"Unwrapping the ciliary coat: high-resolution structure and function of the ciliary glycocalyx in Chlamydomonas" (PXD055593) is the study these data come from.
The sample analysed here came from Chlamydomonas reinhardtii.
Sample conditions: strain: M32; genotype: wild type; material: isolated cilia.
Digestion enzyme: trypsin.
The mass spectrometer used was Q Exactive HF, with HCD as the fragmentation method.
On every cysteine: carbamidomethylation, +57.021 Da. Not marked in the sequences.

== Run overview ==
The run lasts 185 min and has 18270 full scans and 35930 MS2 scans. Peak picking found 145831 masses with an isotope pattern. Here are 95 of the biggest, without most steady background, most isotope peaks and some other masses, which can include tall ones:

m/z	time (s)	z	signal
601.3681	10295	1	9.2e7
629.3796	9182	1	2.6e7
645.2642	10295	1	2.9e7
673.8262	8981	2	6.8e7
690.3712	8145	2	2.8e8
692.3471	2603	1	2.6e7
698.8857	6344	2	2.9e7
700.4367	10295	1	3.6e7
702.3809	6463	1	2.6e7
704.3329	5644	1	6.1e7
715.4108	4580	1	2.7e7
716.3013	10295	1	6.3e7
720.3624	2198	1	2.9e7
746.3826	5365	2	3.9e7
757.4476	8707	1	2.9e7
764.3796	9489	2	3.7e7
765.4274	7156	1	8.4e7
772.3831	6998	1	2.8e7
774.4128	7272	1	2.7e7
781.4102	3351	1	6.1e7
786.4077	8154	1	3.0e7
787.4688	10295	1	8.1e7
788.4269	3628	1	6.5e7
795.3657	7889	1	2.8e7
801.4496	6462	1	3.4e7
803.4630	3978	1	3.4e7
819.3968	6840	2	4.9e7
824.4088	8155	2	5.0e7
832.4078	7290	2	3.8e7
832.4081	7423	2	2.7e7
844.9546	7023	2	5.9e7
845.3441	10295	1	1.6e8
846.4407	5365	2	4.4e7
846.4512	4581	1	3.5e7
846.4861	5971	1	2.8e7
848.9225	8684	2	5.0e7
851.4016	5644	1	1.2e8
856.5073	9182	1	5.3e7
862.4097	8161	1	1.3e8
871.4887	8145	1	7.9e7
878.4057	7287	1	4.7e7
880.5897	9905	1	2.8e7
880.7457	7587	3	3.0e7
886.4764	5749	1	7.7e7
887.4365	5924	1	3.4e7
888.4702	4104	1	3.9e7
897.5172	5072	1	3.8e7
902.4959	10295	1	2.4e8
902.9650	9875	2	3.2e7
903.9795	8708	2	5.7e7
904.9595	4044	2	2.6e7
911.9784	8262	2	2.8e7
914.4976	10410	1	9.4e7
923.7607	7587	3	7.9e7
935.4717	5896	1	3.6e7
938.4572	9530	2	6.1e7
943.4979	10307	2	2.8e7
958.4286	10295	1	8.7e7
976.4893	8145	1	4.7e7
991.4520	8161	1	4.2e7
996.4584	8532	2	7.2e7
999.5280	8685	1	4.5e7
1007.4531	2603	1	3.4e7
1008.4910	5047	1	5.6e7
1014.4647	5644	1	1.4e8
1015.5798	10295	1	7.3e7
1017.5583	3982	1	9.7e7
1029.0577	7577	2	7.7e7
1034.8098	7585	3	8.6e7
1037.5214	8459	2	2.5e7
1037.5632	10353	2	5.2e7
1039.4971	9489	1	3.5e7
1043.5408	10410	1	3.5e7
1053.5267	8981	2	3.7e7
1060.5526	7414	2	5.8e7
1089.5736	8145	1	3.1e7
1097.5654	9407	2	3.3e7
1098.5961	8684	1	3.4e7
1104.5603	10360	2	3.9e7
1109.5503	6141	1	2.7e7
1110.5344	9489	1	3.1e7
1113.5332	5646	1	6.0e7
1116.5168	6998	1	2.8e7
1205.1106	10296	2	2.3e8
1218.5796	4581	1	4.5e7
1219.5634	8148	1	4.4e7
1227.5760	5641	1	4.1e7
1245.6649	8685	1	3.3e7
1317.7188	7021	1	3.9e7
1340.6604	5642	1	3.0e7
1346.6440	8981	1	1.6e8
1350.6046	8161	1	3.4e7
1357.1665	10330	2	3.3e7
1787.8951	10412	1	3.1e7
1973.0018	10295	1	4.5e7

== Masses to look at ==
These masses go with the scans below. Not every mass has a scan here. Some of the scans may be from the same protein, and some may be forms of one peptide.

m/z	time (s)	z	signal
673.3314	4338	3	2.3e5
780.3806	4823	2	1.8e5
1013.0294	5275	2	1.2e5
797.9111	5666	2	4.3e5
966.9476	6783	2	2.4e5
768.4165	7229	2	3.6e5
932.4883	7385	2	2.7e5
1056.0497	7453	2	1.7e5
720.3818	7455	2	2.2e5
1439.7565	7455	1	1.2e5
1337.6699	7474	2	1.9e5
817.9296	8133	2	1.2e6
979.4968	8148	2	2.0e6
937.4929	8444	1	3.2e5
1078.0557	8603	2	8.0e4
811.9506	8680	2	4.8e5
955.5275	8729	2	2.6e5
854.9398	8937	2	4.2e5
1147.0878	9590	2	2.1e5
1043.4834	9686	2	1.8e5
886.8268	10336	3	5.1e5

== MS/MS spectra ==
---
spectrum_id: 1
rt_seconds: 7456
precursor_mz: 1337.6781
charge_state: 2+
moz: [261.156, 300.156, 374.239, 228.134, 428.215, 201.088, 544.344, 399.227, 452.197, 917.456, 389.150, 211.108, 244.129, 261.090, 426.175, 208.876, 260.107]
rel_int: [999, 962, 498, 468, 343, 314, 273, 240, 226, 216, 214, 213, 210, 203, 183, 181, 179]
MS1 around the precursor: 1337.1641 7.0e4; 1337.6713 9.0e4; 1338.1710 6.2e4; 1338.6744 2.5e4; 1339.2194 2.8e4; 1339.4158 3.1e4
Potential peptides:
  VAEVQMELLSGQGAGGGSGGASADAVINK at M+1 0.60
Protein: Intraflagellar transport protein 172 (IFT172, Q5DM57), if the peptide is right
Identified fragments: 261.156: y2, 374.239: y3, 544.344: y5, 300.156: b3, 399.227: b4, 244.129: y2-NH3, 201.088: AE internal, 228.134: VQ internal, 260.107: QM internal, 261.090: ME internal, 389.150: QME internal, 428.215: AEVQ internal

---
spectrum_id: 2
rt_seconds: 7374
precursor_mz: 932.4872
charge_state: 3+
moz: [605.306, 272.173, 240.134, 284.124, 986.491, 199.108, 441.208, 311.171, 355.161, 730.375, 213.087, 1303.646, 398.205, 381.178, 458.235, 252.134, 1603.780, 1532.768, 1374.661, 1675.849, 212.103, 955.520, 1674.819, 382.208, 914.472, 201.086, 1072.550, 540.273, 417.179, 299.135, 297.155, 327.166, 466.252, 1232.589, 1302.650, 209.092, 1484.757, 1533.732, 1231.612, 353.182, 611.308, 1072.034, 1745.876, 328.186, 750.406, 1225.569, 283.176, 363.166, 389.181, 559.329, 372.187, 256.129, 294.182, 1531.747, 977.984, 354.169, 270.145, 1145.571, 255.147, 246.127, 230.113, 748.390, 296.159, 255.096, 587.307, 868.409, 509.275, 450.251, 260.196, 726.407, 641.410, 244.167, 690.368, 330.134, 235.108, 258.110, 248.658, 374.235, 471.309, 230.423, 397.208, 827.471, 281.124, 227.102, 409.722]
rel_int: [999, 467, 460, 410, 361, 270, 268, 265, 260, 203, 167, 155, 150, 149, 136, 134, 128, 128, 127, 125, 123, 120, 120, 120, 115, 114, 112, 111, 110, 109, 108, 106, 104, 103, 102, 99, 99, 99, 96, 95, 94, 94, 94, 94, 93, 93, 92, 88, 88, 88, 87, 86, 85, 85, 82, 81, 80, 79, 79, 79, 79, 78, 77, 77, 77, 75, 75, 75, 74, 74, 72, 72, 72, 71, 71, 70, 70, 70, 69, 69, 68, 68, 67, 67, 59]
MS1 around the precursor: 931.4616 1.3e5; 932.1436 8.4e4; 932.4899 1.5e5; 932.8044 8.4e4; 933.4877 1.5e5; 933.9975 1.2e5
Potential peptides:
  AAPTPAAAPAAGTAAASAAACTAEEAVAKPR at M+3 0.90
Protein: Uncharacterized protein (CHLRE_17g727550v5, A0A2K3CQR7)
Identified fragments: 272.173: y2, 471.309: y4, 641.410: y6, 450.251: y8²⁺, 1231.612: y11, 1302.650: y12, 1531.747: y15, 240.134: b3, 509.275: b6, 748.390: b9, 255.147: y2-NH3, 1303.646: y12 isotope

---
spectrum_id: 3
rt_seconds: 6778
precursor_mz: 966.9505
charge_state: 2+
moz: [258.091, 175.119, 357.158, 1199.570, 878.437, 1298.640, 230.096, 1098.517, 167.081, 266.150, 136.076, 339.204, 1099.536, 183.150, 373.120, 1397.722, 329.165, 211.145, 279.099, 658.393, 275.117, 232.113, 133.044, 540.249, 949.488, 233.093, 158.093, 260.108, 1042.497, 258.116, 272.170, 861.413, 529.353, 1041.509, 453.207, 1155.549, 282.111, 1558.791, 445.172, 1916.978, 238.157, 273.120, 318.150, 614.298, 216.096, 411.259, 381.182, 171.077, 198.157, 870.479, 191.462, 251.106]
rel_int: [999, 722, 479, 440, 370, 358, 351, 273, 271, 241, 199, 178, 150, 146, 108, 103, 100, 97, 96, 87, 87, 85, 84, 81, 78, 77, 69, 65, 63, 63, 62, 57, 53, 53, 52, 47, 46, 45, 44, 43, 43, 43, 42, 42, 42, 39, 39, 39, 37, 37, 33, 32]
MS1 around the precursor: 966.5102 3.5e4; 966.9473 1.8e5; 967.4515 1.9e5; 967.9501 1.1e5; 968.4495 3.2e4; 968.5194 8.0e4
Potential peptides:
  YDPCVVTGYPIQSYDR 0.99
Protein: Intraflagellar transport protein 172 (IFT172, Q5DM57)
Identified fragments: 175.119: y1, 453.207: y3, 540.249: y4, 878.437: y7, 1041.509: y8, 1098.517: y9, 1199.570: y10, 1298.640: y11, 1397.722: y12, 279.099: b2, 158.093: y1-NH3, 273.120: y2-NH3, 861.413: y7-NH3, 251.106: a2, 339.204: PIQ internal, 357.158: PCV internal, 373.120: DPC internal, 614.298: PCVVTG internal, 133.044: Imm-C(cam), 136.076: Imm-Y

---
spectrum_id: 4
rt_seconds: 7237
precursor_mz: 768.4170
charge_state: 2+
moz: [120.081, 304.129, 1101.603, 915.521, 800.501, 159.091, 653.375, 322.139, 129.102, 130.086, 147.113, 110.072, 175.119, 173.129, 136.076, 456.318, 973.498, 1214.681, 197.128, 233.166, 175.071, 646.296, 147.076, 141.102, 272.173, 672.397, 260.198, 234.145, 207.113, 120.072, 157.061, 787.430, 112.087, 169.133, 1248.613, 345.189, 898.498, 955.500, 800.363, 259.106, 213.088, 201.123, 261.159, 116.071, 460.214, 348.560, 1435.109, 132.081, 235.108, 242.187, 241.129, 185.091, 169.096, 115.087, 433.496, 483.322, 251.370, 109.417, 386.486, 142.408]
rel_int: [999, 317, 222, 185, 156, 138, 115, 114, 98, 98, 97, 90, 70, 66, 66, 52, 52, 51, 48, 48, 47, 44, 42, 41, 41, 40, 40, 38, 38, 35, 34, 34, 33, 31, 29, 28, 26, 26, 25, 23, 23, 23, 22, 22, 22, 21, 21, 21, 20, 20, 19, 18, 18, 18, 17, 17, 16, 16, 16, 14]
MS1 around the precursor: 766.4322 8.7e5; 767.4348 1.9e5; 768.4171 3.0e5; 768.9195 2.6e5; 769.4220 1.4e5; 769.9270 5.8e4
Potential peptides:
  SSFLWDSTRPVLK 0.99
Protein: Pherophorin-C3 protein (CHLRE_06g278162v5, Q3HTK4)
Identified fragments: 147.113: y1, 260.198: y2, 456.318: y4, 800.501: y7, 915.521: y8, 1101.603: y9, 1214.681: y10, 175.071: b2, 322.139: b3, 129.102: y1-H2O, 130.086: y1-NH3, 242.187: y2-H2O, 898.498: y8-NH3, 157.061: b2-H2O, 304.129: b3-H2O, 147.076: a2, 169.133: PV-CO internal, 197.128: PV internal, 207.113: SF-CO internal, 233.166: FL-CO internal, 235.108: SF internal, 261.159: FL internal, 345.189: STR internal, 460.214: DSTR internal, 112.087: Imm-R-NH3, 120.081: Imm-F, 159.091: Imm-W

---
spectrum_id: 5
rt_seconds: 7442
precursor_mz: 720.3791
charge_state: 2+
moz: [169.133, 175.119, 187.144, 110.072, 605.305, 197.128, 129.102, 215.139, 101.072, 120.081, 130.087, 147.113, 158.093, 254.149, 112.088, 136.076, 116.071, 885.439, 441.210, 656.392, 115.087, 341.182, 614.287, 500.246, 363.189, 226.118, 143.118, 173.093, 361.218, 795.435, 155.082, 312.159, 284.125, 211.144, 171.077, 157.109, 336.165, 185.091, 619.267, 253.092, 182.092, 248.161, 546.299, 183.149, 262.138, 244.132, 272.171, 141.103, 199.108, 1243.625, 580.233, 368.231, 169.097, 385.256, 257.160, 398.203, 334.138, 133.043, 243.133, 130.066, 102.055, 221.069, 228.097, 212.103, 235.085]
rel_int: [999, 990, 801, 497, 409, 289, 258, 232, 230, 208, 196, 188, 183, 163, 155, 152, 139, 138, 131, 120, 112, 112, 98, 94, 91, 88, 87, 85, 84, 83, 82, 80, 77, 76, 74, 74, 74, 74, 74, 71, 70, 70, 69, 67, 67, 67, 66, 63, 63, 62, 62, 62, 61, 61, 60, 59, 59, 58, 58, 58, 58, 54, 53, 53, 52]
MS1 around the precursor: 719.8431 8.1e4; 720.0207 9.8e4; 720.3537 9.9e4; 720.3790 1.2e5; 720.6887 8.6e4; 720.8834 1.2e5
Potential peptides:
  PVGSTLATVNHDTK 0.99
Protein: Intraflagellar transport protein 172 (IFT172, Q5DM57)
Identified fragments: 147.113: y1, 248.161: y2, 363.189: y3, 500.246: y4, 614.287: y5, 885.439: y8, 1243.625: y12, 197.128: b2, 254.149: b3, 341.182: b4, 129.102: y1-H2O, 130.087: y1-NH3, 169.133: a2, 110.072: Imm-H

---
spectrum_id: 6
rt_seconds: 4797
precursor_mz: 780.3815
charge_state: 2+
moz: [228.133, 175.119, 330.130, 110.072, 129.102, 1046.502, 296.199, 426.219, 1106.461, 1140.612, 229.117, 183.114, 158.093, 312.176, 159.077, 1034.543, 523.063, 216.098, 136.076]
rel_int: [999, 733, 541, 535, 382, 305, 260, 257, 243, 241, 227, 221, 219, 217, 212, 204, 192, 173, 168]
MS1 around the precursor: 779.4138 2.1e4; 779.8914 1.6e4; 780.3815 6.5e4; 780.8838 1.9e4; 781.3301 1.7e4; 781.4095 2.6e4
Potential peptides:
  VDDAITLYQDNHR 0.90
Protein: Intraflagellar transport protein 172 (IFT172, Q5DM57)
Identified fragments: 175.119: y1, 312.176: y2, 426.219: y3, 1046.502: y8, 330.130: b3, 158.093: y1-NH3, 110.072: Imm-H, 136.076: Imm-Y

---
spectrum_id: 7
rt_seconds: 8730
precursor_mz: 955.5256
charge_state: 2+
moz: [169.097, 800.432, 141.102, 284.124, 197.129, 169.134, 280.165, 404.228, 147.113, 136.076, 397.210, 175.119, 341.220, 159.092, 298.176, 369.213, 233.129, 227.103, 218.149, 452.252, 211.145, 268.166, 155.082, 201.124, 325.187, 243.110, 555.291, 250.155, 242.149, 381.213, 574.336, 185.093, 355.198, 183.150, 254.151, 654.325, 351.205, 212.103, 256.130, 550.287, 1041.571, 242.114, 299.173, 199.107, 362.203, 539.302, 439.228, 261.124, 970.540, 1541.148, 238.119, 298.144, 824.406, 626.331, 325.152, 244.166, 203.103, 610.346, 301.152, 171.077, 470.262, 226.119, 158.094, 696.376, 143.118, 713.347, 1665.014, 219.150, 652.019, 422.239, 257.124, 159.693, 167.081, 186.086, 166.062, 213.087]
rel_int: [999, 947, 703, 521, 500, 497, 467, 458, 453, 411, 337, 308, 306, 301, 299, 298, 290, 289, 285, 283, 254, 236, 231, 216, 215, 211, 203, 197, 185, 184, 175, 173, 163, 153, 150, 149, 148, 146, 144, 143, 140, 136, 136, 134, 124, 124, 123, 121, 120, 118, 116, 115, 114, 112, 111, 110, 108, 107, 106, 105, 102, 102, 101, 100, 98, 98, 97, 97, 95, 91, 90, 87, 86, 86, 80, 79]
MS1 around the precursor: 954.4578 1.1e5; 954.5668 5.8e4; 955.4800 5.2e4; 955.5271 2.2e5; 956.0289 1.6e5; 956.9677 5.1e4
Potential peptides:
  APVTTASIQAGLPEGLWAK 0.99
Protein: Thiaminase-2/PQQC domain-containing protein (CHLRE_09g407600v5, A0A2K3DFF7)
Identified fragments: 147.113: y1, 218.149: y2, 404.228: y3, 574.336: y5, 800.432: y7, 970.540: y9, 1041.571: y10, 169.097: b2, 268.166: b3, 369.213: b4, 470.262: b5, 201.124: y2-NH3, 250.155: b3-H2O, 351.205: b4-H2O, 452.252: b5-H2O, 141.102: a2, 341.220: a4, 242.149: AGL internal, 257.124: QAG internal, 280.165: PVT-H2O internal, 284.124: PEG internal, 298.176: PVT internal, 397.210: GLPE internal, 654.325: PEGLWA internal, 159.092: Imm-W

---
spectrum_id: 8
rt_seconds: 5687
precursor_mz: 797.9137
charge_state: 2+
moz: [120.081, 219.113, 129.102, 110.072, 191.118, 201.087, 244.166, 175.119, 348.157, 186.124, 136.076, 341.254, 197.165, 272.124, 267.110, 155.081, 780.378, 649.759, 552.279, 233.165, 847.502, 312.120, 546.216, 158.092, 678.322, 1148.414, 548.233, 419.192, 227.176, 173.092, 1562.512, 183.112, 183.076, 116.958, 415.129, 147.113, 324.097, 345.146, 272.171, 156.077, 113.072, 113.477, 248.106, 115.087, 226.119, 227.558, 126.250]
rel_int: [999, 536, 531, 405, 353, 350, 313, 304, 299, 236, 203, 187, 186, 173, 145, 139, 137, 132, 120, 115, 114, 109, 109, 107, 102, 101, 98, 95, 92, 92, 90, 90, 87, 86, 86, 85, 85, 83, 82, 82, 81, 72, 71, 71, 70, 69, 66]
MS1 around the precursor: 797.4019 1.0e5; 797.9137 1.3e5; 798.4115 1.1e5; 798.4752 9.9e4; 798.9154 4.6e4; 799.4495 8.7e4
Potential peptides:
  FAEAEAEFISAGKPK 0.99
Protein: Intraflagellar transport protein 172 (IFT172, Q5DM57)
Identified fragments: 147.113: y1, 244.166: y2, 847.502: y8, 219.113: b2, 348.157: b3, 419.192: b4, 548.233: b5, 129.102: y1-H2O, 191.118: a2, 272.124: AEA internal, 120.081: Imm-F

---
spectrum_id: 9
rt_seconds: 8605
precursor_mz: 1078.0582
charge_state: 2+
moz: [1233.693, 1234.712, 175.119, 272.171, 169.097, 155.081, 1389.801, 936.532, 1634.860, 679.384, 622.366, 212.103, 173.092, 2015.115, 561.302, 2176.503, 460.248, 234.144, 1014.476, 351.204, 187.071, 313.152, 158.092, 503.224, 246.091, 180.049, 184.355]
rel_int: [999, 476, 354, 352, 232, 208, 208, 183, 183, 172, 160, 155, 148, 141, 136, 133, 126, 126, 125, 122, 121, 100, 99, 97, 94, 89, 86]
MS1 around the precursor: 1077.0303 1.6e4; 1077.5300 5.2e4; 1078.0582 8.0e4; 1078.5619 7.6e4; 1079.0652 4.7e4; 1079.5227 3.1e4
Potential peptides:
  ATYGGAGGMGVPSLGSLGPPGVPR 0.90
Protein: Uncharacterized protein (CHLRE_17g727550v5, A0A2K3CQR7)
Identified fragments: 175.119: y1, 272.171: y2, 622.366: y6, 679.384: y7, 936.532: y10, 1233.693: y13, 1389.801: y15, 1634.860: y18, 173.092: b2, 158.092: y1-NH3, 155.081: b2-H2O, 503.224: b6-H2O, 246.091: GGM internal, 351.204: PPGV internal

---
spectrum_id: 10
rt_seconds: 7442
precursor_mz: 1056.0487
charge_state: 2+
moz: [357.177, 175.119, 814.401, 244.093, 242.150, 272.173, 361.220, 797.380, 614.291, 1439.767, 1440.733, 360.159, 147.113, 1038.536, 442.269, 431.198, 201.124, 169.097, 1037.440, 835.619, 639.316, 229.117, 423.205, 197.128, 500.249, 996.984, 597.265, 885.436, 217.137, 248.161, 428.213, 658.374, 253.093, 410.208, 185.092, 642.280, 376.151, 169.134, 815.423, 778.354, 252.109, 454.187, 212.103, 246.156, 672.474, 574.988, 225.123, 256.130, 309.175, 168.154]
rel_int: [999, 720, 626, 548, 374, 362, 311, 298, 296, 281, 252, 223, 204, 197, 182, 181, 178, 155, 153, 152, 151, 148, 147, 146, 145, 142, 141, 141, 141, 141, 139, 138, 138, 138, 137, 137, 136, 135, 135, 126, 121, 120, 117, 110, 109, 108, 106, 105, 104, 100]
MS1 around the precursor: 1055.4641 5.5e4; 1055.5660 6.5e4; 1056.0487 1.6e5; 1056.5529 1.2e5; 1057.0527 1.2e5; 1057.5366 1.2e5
Against scan 5, this peptide measures about 671.34 Da heavier. Recurring here: scan 5's y1, y2, y4, y5 and y8.
Potential peptides:
  IQDLMAPVGSTLATVNHDTK 0.90
Protein: Intraflagellar transport protein 172 (IFT172, Q5DM57)
Identified fragments: 147.113: y1, 248.161: y2, 500.249: y4, 614.291: y5, 814.401: y7, 885.436: y8, 1439.767: y14, 242.150: b2, 357.177: b3, 597.265: y5-NH3, 797.380: y7-NH3, 225.123: b2-NH3, 360.159: DLM internal, 431.198: DLMA internal

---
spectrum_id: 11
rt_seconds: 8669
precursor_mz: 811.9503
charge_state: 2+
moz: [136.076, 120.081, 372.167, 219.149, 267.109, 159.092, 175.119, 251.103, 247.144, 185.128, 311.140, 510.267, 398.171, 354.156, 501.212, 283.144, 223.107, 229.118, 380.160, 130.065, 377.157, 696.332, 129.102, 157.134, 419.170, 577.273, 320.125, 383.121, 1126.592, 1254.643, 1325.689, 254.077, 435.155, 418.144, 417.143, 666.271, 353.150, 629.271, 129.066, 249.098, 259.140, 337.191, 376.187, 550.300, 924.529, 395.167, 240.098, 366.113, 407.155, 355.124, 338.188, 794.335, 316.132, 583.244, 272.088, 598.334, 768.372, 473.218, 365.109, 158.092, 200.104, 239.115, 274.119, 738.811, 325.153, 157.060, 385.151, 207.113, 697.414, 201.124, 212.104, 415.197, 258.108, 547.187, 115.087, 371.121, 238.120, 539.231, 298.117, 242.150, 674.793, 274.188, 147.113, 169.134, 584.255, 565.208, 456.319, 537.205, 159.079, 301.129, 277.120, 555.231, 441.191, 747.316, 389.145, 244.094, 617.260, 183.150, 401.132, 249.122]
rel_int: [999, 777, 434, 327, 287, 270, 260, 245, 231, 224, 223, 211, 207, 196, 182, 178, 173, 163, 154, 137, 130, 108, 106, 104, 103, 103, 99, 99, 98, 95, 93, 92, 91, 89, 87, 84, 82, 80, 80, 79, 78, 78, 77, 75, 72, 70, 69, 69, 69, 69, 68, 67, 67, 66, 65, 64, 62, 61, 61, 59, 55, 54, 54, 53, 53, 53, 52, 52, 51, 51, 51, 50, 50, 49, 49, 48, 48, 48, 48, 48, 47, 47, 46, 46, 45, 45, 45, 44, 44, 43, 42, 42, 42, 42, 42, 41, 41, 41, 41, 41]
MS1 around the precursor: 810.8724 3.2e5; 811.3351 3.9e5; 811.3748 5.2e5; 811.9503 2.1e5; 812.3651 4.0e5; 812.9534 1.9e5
Potential peptides:
  LAIAQSDNIVFIYR 0.99
Protein: Intraflagellar transport protein 172 (IFT172, Q5DM57)
Identified fragments: 175.119: y1, 338.188: y2, 598.334: y4, 697.414: y5, 924.529: y7, 1126.592: y9, 1254.643: y10, 1325.689: y11, 185.128: b2, 158.092: y1-NH3, 157.134: a2, 120.081: Imm-F, 136.076: Imm-Y

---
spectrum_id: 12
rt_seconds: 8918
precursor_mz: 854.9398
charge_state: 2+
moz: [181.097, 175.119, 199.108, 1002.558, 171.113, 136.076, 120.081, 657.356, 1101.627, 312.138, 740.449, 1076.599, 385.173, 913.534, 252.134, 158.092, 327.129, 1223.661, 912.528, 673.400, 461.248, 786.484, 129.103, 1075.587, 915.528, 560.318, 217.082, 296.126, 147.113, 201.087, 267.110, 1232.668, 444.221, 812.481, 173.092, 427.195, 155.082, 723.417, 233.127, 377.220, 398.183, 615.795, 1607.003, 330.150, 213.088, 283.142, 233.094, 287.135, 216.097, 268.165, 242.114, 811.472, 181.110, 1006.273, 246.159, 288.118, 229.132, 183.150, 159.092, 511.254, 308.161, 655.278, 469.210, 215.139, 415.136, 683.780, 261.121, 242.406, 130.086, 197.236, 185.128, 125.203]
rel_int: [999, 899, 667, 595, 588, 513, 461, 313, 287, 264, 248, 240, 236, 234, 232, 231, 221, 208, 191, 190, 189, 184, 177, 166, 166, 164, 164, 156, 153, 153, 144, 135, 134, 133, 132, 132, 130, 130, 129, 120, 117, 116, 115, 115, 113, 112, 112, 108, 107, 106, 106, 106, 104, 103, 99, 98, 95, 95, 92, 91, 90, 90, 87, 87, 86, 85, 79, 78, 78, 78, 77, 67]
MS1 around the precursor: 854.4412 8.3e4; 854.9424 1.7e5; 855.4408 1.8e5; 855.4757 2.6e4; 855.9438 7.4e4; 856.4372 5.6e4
Potential peptides:
  YDPTMVSEILVSQAR 0.99
Protein: Intraflagellar transport protein 172 (IFT172, Q5DM57)
Identified fragments: 175.119: y1, 246.159: y2, 461.248: y4, 560.318: y5, 673.400: y6, 786.484: y7, 915.528: y8, 1002.558: y9, 1101.627: y10, 1232.668: y11, 158.092: y1-NH3, 229.132: y2-NH3, 444.221: y4-NH3, 287.135: SQA internal, 312.138: PTM-H2O internal, 330.150: PTM internal, 136.076: Imm-Y

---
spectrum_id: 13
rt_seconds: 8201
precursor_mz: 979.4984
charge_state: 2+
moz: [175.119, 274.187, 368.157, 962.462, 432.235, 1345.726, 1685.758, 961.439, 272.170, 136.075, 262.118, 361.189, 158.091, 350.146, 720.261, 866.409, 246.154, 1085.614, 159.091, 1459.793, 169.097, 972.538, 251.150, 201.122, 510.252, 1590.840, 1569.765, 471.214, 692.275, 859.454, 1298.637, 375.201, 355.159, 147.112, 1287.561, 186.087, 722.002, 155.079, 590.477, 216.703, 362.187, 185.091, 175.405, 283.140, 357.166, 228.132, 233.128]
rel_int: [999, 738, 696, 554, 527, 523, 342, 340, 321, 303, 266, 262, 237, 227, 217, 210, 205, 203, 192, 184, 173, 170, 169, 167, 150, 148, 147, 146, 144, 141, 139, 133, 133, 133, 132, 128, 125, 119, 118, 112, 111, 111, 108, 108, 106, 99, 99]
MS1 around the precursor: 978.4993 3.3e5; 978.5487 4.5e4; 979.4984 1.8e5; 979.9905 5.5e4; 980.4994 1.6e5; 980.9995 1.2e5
Potential peptides:
  TEHMNPYLISAVVQEAR 0.99
Protein: Intraflagellar transport protein 172 (IFT172, Q5DM57)
Identified fragments: 175.119: y1, 246.154: y2, 375.201: y3, 859.454: y8, 972.538: y9, 1085.614: y10, 1345.726: y12, 1459.793: y13, 1590.840: y14, 368.157: b3, 158.091: y1-NH3, 350.146: b3-H2O, 692.275: b6-H2O, 136.075: Imm-Y

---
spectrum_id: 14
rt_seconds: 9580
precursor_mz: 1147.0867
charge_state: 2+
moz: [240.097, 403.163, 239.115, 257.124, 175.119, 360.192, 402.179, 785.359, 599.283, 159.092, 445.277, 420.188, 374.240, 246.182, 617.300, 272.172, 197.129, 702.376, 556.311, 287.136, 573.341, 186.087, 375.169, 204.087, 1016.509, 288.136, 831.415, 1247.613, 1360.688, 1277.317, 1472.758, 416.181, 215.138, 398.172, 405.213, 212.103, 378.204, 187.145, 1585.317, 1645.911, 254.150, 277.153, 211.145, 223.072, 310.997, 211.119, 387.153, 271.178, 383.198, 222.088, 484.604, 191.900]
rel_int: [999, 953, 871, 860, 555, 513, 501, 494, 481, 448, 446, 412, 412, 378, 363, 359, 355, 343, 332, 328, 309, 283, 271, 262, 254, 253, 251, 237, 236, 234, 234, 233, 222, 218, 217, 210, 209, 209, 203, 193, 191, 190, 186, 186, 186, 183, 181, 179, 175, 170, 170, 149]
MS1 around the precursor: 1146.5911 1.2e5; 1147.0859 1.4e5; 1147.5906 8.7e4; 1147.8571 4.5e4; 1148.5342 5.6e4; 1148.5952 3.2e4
Potential peptides:
  QQYLTWLLETGQEEQAGAVK at M+1 0.99
Protein: Intraflagellar transport protein 172 (IFT172, Q5DM57)
Identified fragments: 246.182: y2, 374.240: y4, 445.277: y5, 573.341: y6, 702.376: y7, 831.415: y8, 1016.509: y10, 1472.758: y14, 257.124: b2, 420.188: b3, 556.311: y6-NH3, 239.115: b2-H2O, 240.097: b2-NH3, 402.179: b3-H2O, 403.163: b3-NH3, 617.300: b5-NH3, 186.087: GQ internal, 187.145: LT-CO internal, 197.129: LT-H2O internal, 215.138: LT internal, 277.153: YL internal, 287.136: TGQ internal, 288.136: TW internal, 360.192: YLT-H2O internal, 378.204: YLT internal, 387.153: QEE internal, 405.213: QYL internal, 416.181: ETGQ internal, 159.092: Imm-W

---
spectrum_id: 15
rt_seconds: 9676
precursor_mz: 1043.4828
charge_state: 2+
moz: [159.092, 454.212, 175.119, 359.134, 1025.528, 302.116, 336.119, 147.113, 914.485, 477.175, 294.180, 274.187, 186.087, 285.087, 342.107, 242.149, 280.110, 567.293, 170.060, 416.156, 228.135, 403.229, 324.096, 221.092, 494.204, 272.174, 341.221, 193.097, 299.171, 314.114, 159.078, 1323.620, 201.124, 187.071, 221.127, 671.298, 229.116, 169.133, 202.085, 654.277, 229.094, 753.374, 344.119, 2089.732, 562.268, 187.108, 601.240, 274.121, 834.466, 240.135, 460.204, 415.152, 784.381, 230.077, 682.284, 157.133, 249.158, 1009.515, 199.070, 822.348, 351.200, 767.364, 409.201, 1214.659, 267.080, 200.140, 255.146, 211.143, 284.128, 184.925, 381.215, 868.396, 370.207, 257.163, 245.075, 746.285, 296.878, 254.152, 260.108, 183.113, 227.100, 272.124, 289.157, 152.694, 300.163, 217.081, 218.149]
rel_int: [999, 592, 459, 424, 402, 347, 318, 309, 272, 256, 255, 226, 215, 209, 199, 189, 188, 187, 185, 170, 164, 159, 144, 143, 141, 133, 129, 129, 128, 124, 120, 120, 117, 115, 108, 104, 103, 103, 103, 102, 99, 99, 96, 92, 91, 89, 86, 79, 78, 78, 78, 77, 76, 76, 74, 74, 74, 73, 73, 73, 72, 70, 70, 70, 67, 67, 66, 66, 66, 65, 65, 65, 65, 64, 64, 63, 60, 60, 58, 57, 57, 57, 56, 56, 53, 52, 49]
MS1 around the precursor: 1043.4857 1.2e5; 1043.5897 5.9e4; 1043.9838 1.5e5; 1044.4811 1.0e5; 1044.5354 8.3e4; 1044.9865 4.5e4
Potential peptides:
  WDGYLQGVANNDWICFK 0.99
Protein: Pherophorin-C3 protein (CHLRE_06g278162v5, Q3HTK4)
Identified fragments: 147.113: y1, 294.180: y2, 454.212: y3, 567.293: y4, 753.374: y5, 868.396: y6, 1323.620: y11, 302.116: b2, 359.134: b3, 274.121: a2, 228.135: GVA internal, 299.171: LQG internal, 336.119: DGY internal, 344.119: NND internal, 416.156: NDW internal, 460.204: WIC internal, 159.092: Imm-W

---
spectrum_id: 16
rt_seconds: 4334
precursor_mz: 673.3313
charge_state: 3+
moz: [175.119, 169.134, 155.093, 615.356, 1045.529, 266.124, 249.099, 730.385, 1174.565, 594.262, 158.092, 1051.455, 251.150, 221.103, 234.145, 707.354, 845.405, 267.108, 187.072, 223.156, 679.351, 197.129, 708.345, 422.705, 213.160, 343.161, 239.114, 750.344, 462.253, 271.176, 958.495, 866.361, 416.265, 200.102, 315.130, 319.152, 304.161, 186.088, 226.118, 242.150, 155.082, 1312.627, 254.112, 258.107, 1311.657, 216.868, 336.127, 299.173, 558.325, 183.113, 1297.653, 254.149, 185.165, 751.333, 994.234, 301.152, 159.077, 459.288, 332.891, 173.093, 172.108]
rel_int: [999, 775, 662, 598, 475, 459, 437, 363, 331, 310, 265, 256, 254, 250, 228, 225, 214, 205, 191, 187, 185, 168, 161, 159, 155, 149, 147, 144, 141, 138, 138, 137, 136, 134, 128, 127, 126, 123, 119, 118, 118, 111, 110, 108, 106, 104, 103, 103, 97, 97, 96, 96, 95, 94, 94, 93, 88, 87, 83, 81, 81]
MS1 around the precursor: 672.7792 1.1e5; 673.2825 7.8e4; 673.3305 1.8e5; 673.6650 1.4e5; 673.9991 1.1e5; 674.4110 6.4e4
Potential peptides:
  HQAAGELHESIDDAQGAIR 0.99
Protein: Intraflagellar transport protein 172 (IFT172, Q5DM57)
Identified fragments: 175.119: y1, 416.265: y4, 615.356: y6, 730.385: y7, 845.405: y8, 958.495: y9, 1045.529: y10, 1174.565: y11, 266.124: b2, 594.262: b6, 707.354: b7, 422.705: b8²⁺, 158.092: y1-NH3, 271.176: y2-NH3, 249.099: b2-NH3, 319.152: b3-H2O, 679.351: a7, 159.077: GE-CO internal, 172.108: QA-CO internal, 186.088: QG internal, 187.072: GE internal, 200.102: QA internal, 223.156: LH-CO internal, 239.114: HE-CO internal, 242.150: GAI internal, 251.150: LH internal, 258.107: AGE internal, 267.108: HE internal, 315.130: DAQ internal

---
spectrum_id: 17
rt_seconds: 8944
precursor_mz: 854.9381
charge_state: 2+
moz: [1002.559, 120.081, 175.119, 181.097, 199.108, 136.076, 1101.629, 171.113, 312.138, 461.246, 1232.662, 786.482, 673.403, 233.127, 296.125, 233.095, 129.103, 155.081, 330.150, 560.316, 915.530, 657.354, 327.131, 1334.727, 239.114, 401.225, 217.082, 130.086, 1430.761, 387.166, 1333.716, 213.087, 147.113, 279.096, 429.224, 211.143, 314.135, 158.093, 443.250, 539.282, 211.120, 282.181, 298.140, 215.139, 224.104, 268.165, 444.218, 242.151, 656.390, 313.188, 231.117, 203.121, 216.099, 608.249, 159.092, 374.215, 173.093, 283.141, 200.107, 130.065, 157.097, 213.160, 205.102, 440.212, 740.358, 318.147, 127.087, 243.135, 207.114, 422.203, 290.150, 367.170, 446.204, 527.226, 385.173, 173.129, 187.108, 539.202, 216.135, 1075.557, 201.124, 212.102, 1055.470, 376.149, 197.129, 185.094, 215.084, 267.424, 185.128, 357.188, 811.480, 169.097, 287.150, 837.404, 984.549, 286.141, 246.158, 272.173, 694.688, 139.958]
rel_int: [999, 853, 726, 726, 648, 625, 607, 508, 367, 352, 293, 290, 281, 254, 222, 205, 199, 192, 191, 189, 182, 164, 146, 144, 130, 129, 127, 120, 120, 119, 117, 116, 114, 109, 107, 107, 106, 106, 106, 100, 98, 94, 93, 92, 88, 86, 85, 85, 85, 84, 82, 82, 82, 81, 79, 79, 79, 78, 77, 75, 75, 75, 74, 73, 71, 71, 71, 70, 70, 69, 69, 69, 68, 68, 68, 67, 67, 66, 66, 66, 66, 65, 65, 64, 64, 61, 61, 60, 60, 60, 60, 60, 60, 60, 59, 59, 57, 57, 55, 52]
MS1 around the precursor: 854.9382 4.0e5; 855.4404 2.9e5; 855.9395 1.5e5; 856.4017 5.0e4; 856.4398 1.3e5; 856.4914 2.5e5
The same precursor as scan 12 and at about the same time. Shared peaks include scan 12's y4, y5, y6, y7, y8, y9, y10 and y11.
Potential peptides:
  YDPTMVSEILVSQAR 0.99
Protein: Intraflagellar transport protein 172 (IFT172, Q5DM57)
Identified fragments: 175.119: y1, 246.158: y2, 374.215: y3, 461.246: y4, 560.316: y5, 673.403: y6, 786.482: y7, 915.530: y8, 1002.559: y9, 1101.629: y10, 1232.662: y11, 1333.716: y12, 1430.761: y13, 279.096: b2, 376.149: b3, 608.249: b5, 158.093: y1-NH3, 357.188: y3-NH3, 444.218: y4-NH3, 984.549: y9-H2O, 296.125: DPT-H2O internal, 312.138: PTM-H2O internal, 314.135: DPT internal, 318.147: MVS internal, 330.150: PTM internal, 443.250: SEIL internal, 136.076: Imm-Y, 1334.727: y12 isotope

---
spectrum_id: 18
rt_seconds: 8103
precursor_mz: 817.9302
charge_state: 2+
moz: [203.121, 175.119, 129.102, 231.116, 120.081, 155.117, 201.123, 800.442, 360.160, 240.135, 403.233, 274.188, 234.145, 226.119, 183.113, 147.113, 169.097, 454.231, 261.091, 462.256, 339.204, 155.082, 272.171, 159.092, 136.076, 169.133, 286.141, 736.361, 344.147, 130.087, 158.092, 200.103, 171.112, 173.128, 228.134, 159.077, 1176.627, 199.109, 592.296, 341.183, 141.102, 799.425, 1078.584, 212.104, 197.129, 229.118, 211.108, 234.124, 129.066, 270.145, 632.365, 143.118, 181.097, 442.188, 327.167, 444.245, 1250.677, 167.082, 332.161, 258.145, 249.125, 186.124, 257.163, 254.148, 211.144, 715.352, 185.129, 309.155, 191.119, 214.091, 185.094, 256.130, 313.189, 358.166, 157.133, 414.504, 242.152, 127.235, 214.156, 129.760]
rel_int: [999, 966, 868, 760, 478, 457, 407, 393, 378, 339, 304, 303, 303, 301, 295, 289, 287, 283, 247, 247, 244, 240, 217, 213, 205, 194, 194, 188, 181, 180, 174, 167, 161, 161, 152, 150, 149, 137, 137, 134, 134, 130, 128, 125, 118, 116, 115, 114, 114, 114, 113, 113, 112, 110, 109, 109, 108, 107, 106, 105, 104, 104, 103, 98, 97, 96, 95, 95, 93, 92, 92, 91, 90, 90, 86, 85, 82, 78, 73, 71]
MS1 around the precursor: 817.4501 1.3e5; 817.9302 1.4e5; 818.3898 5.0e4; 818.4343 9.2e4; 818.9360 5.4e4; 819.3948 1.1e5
Potential peptides:
  VMEVGAFTPAAVDLSK 0.99
Protein: Radial spoke protein 11 (PF25, Q27YU3)
Identified fragments: 147.113: y1, 234.145: y2, 462.256: y4, 632.365: y6, 1176.627: y12, 231.116: b2, 360.160: b3, 129.102: y1-H2O, 130.087: y1-NH3, 444.245: y4-H2O, 203.121: a2, 332.161: a3, 228.134: VGA internal, 240.135: PAA internal, 242.152: AAV internal, 270.145: TPA internal, 286.141: EVG internal, 339.204: PAAV internal, 341.183: TPAA internal, 454.231: PAAVD internal, 120.081: Imm-F

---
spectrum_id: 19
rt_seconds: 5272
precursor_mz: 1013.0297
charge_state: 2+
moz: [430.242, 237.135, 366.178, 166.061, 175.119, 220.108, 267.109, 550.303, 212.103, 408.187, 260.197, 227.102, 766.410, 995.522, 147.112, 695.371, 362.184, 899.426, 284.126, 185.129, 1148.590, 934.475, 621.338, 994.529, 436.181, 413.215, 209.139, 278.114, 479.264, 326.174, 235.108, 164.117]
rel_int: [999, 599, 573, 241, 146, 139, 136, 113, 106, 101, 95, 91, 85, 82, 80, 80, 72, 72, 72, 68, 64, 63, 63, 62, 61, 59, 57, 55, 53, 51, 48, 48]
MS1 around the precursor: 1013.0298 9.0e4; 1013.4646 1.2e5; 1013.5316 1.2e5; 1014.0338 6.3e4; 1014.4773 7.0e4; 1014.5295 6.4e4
Potential peptides:
  VHELAAQQGPEVASNYALK 0.99
Protein: Intraflagellar transport protein 172 (IFT172, Q5DM57)
Identified fragments: 147.112: y1, 260.197: y2, 695.371: y6, 766.410: y7, 994.529: y9, 1148.590: y11, 237.135: b2, 366.178: b3, 479.264: b4, 550.303: b5, 621.338: b6, 934.475: b9, 209.139: a2, 185.129: LA internal, 227.102: PE internal, 235.108: YA internal, 267.109: HE internal, 278.114: NY internal, 284.126: GPE internal, 326.174: PEV internal, 436.181: ASNY internal

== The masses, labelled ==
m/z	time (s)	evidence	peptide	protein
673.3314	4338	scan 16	HQAAGELHESIDDAQGAIR	IFT172
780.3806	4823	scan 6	VDDAITLYQDNHR	IFT172
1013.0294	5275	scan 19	VHELAAQQGPEVASNYALK	IFT172
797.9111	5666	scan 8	FAEAEAEFISAGKPK	IFT172
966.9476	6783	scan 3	YDPCVVTGYPIQSYDR	IFT172
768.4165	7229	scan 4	SSFLWDSTRPVLK	Pherophorin-C3 protein (Q3HTK4)
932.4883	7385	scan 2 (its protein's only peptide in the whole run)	AAPTPAAAPAAGTAAASAAACTAEEAVAKPR at M+3	Uncharacterized protein (A0A2K3CQR7) (rests on one peptide)
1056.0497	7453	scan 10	IQDLMAPVGSTLATVNHDTK	IFT172
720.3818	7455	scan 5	PVGSTLATVNHDTK	IFT172
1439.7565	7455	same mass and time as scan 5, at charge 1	PVGSTLATVNHDTK	IFT172
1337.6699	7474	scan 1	VAEVQMELLSGQGAGGGSGGASADAVINK at M+1 (uncertain)	IFT172, if the peptide is right
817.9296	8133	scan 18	VMEVGAFTPAAVDLSK	PF25
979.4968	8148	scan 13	TEHMNPYLISAVVQEAR	IFT172
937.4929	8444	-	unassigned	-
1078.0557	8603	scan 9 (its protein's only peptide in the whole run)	ATYGGAGGMGVPSLGSLGPPGVPR	Uncharacterized protein (A0A2K3CQR7) (rests on one peptide)
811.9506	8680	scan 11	LAIAQSDNIVFIYR	IFT172
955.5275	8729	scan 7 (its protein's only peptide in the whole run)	APVTTASIQAGLPEGLWAK	Thiaminase-2/PQQC domain-containing protein (A0A2K3DFF7) (rests on one peptide)
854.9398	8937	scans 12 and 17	YDPTMVSEILVSQAR	IFT172
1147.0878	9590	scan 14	QQYLTWLLETGQEEQAGAVK at M+1	IFT172
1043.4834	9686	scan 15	WDGYLQGVANNDWICFK	Pherophorin-C3 protein (Q3HTK4)
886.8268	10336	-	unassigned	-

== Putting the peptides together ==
- Scans 2 and 9: 2 peptides of Uncharacterized protein (CHLRE_17g727550v5, A0A2K3CQR7). These scans cover residues 1034-1064 and 1658-1681 of its 1905 residues.
- Scans 3, 5, 6, 8, 10, 11, 12, 13, 14, 16, 17 and 19: 11 peptides of Intraflagellar transport protein 172 (IFT172, Q5DM57). These scans cover residues 80-93, 436-452, 472-491, 712-724, 745-764, 1164-1178, 1200-1214, 1358-1376, 1442-1460 and 1702-1717 of its 1755 residues. Scan 1 may belong here too.
- Scans 4 and 15: 2 peptides of Pherophorin-C3 protein (CHLRE_06g278162v5, Q3HTK4). These scans cover residues 57-73 and 370-382 of its 443 residues.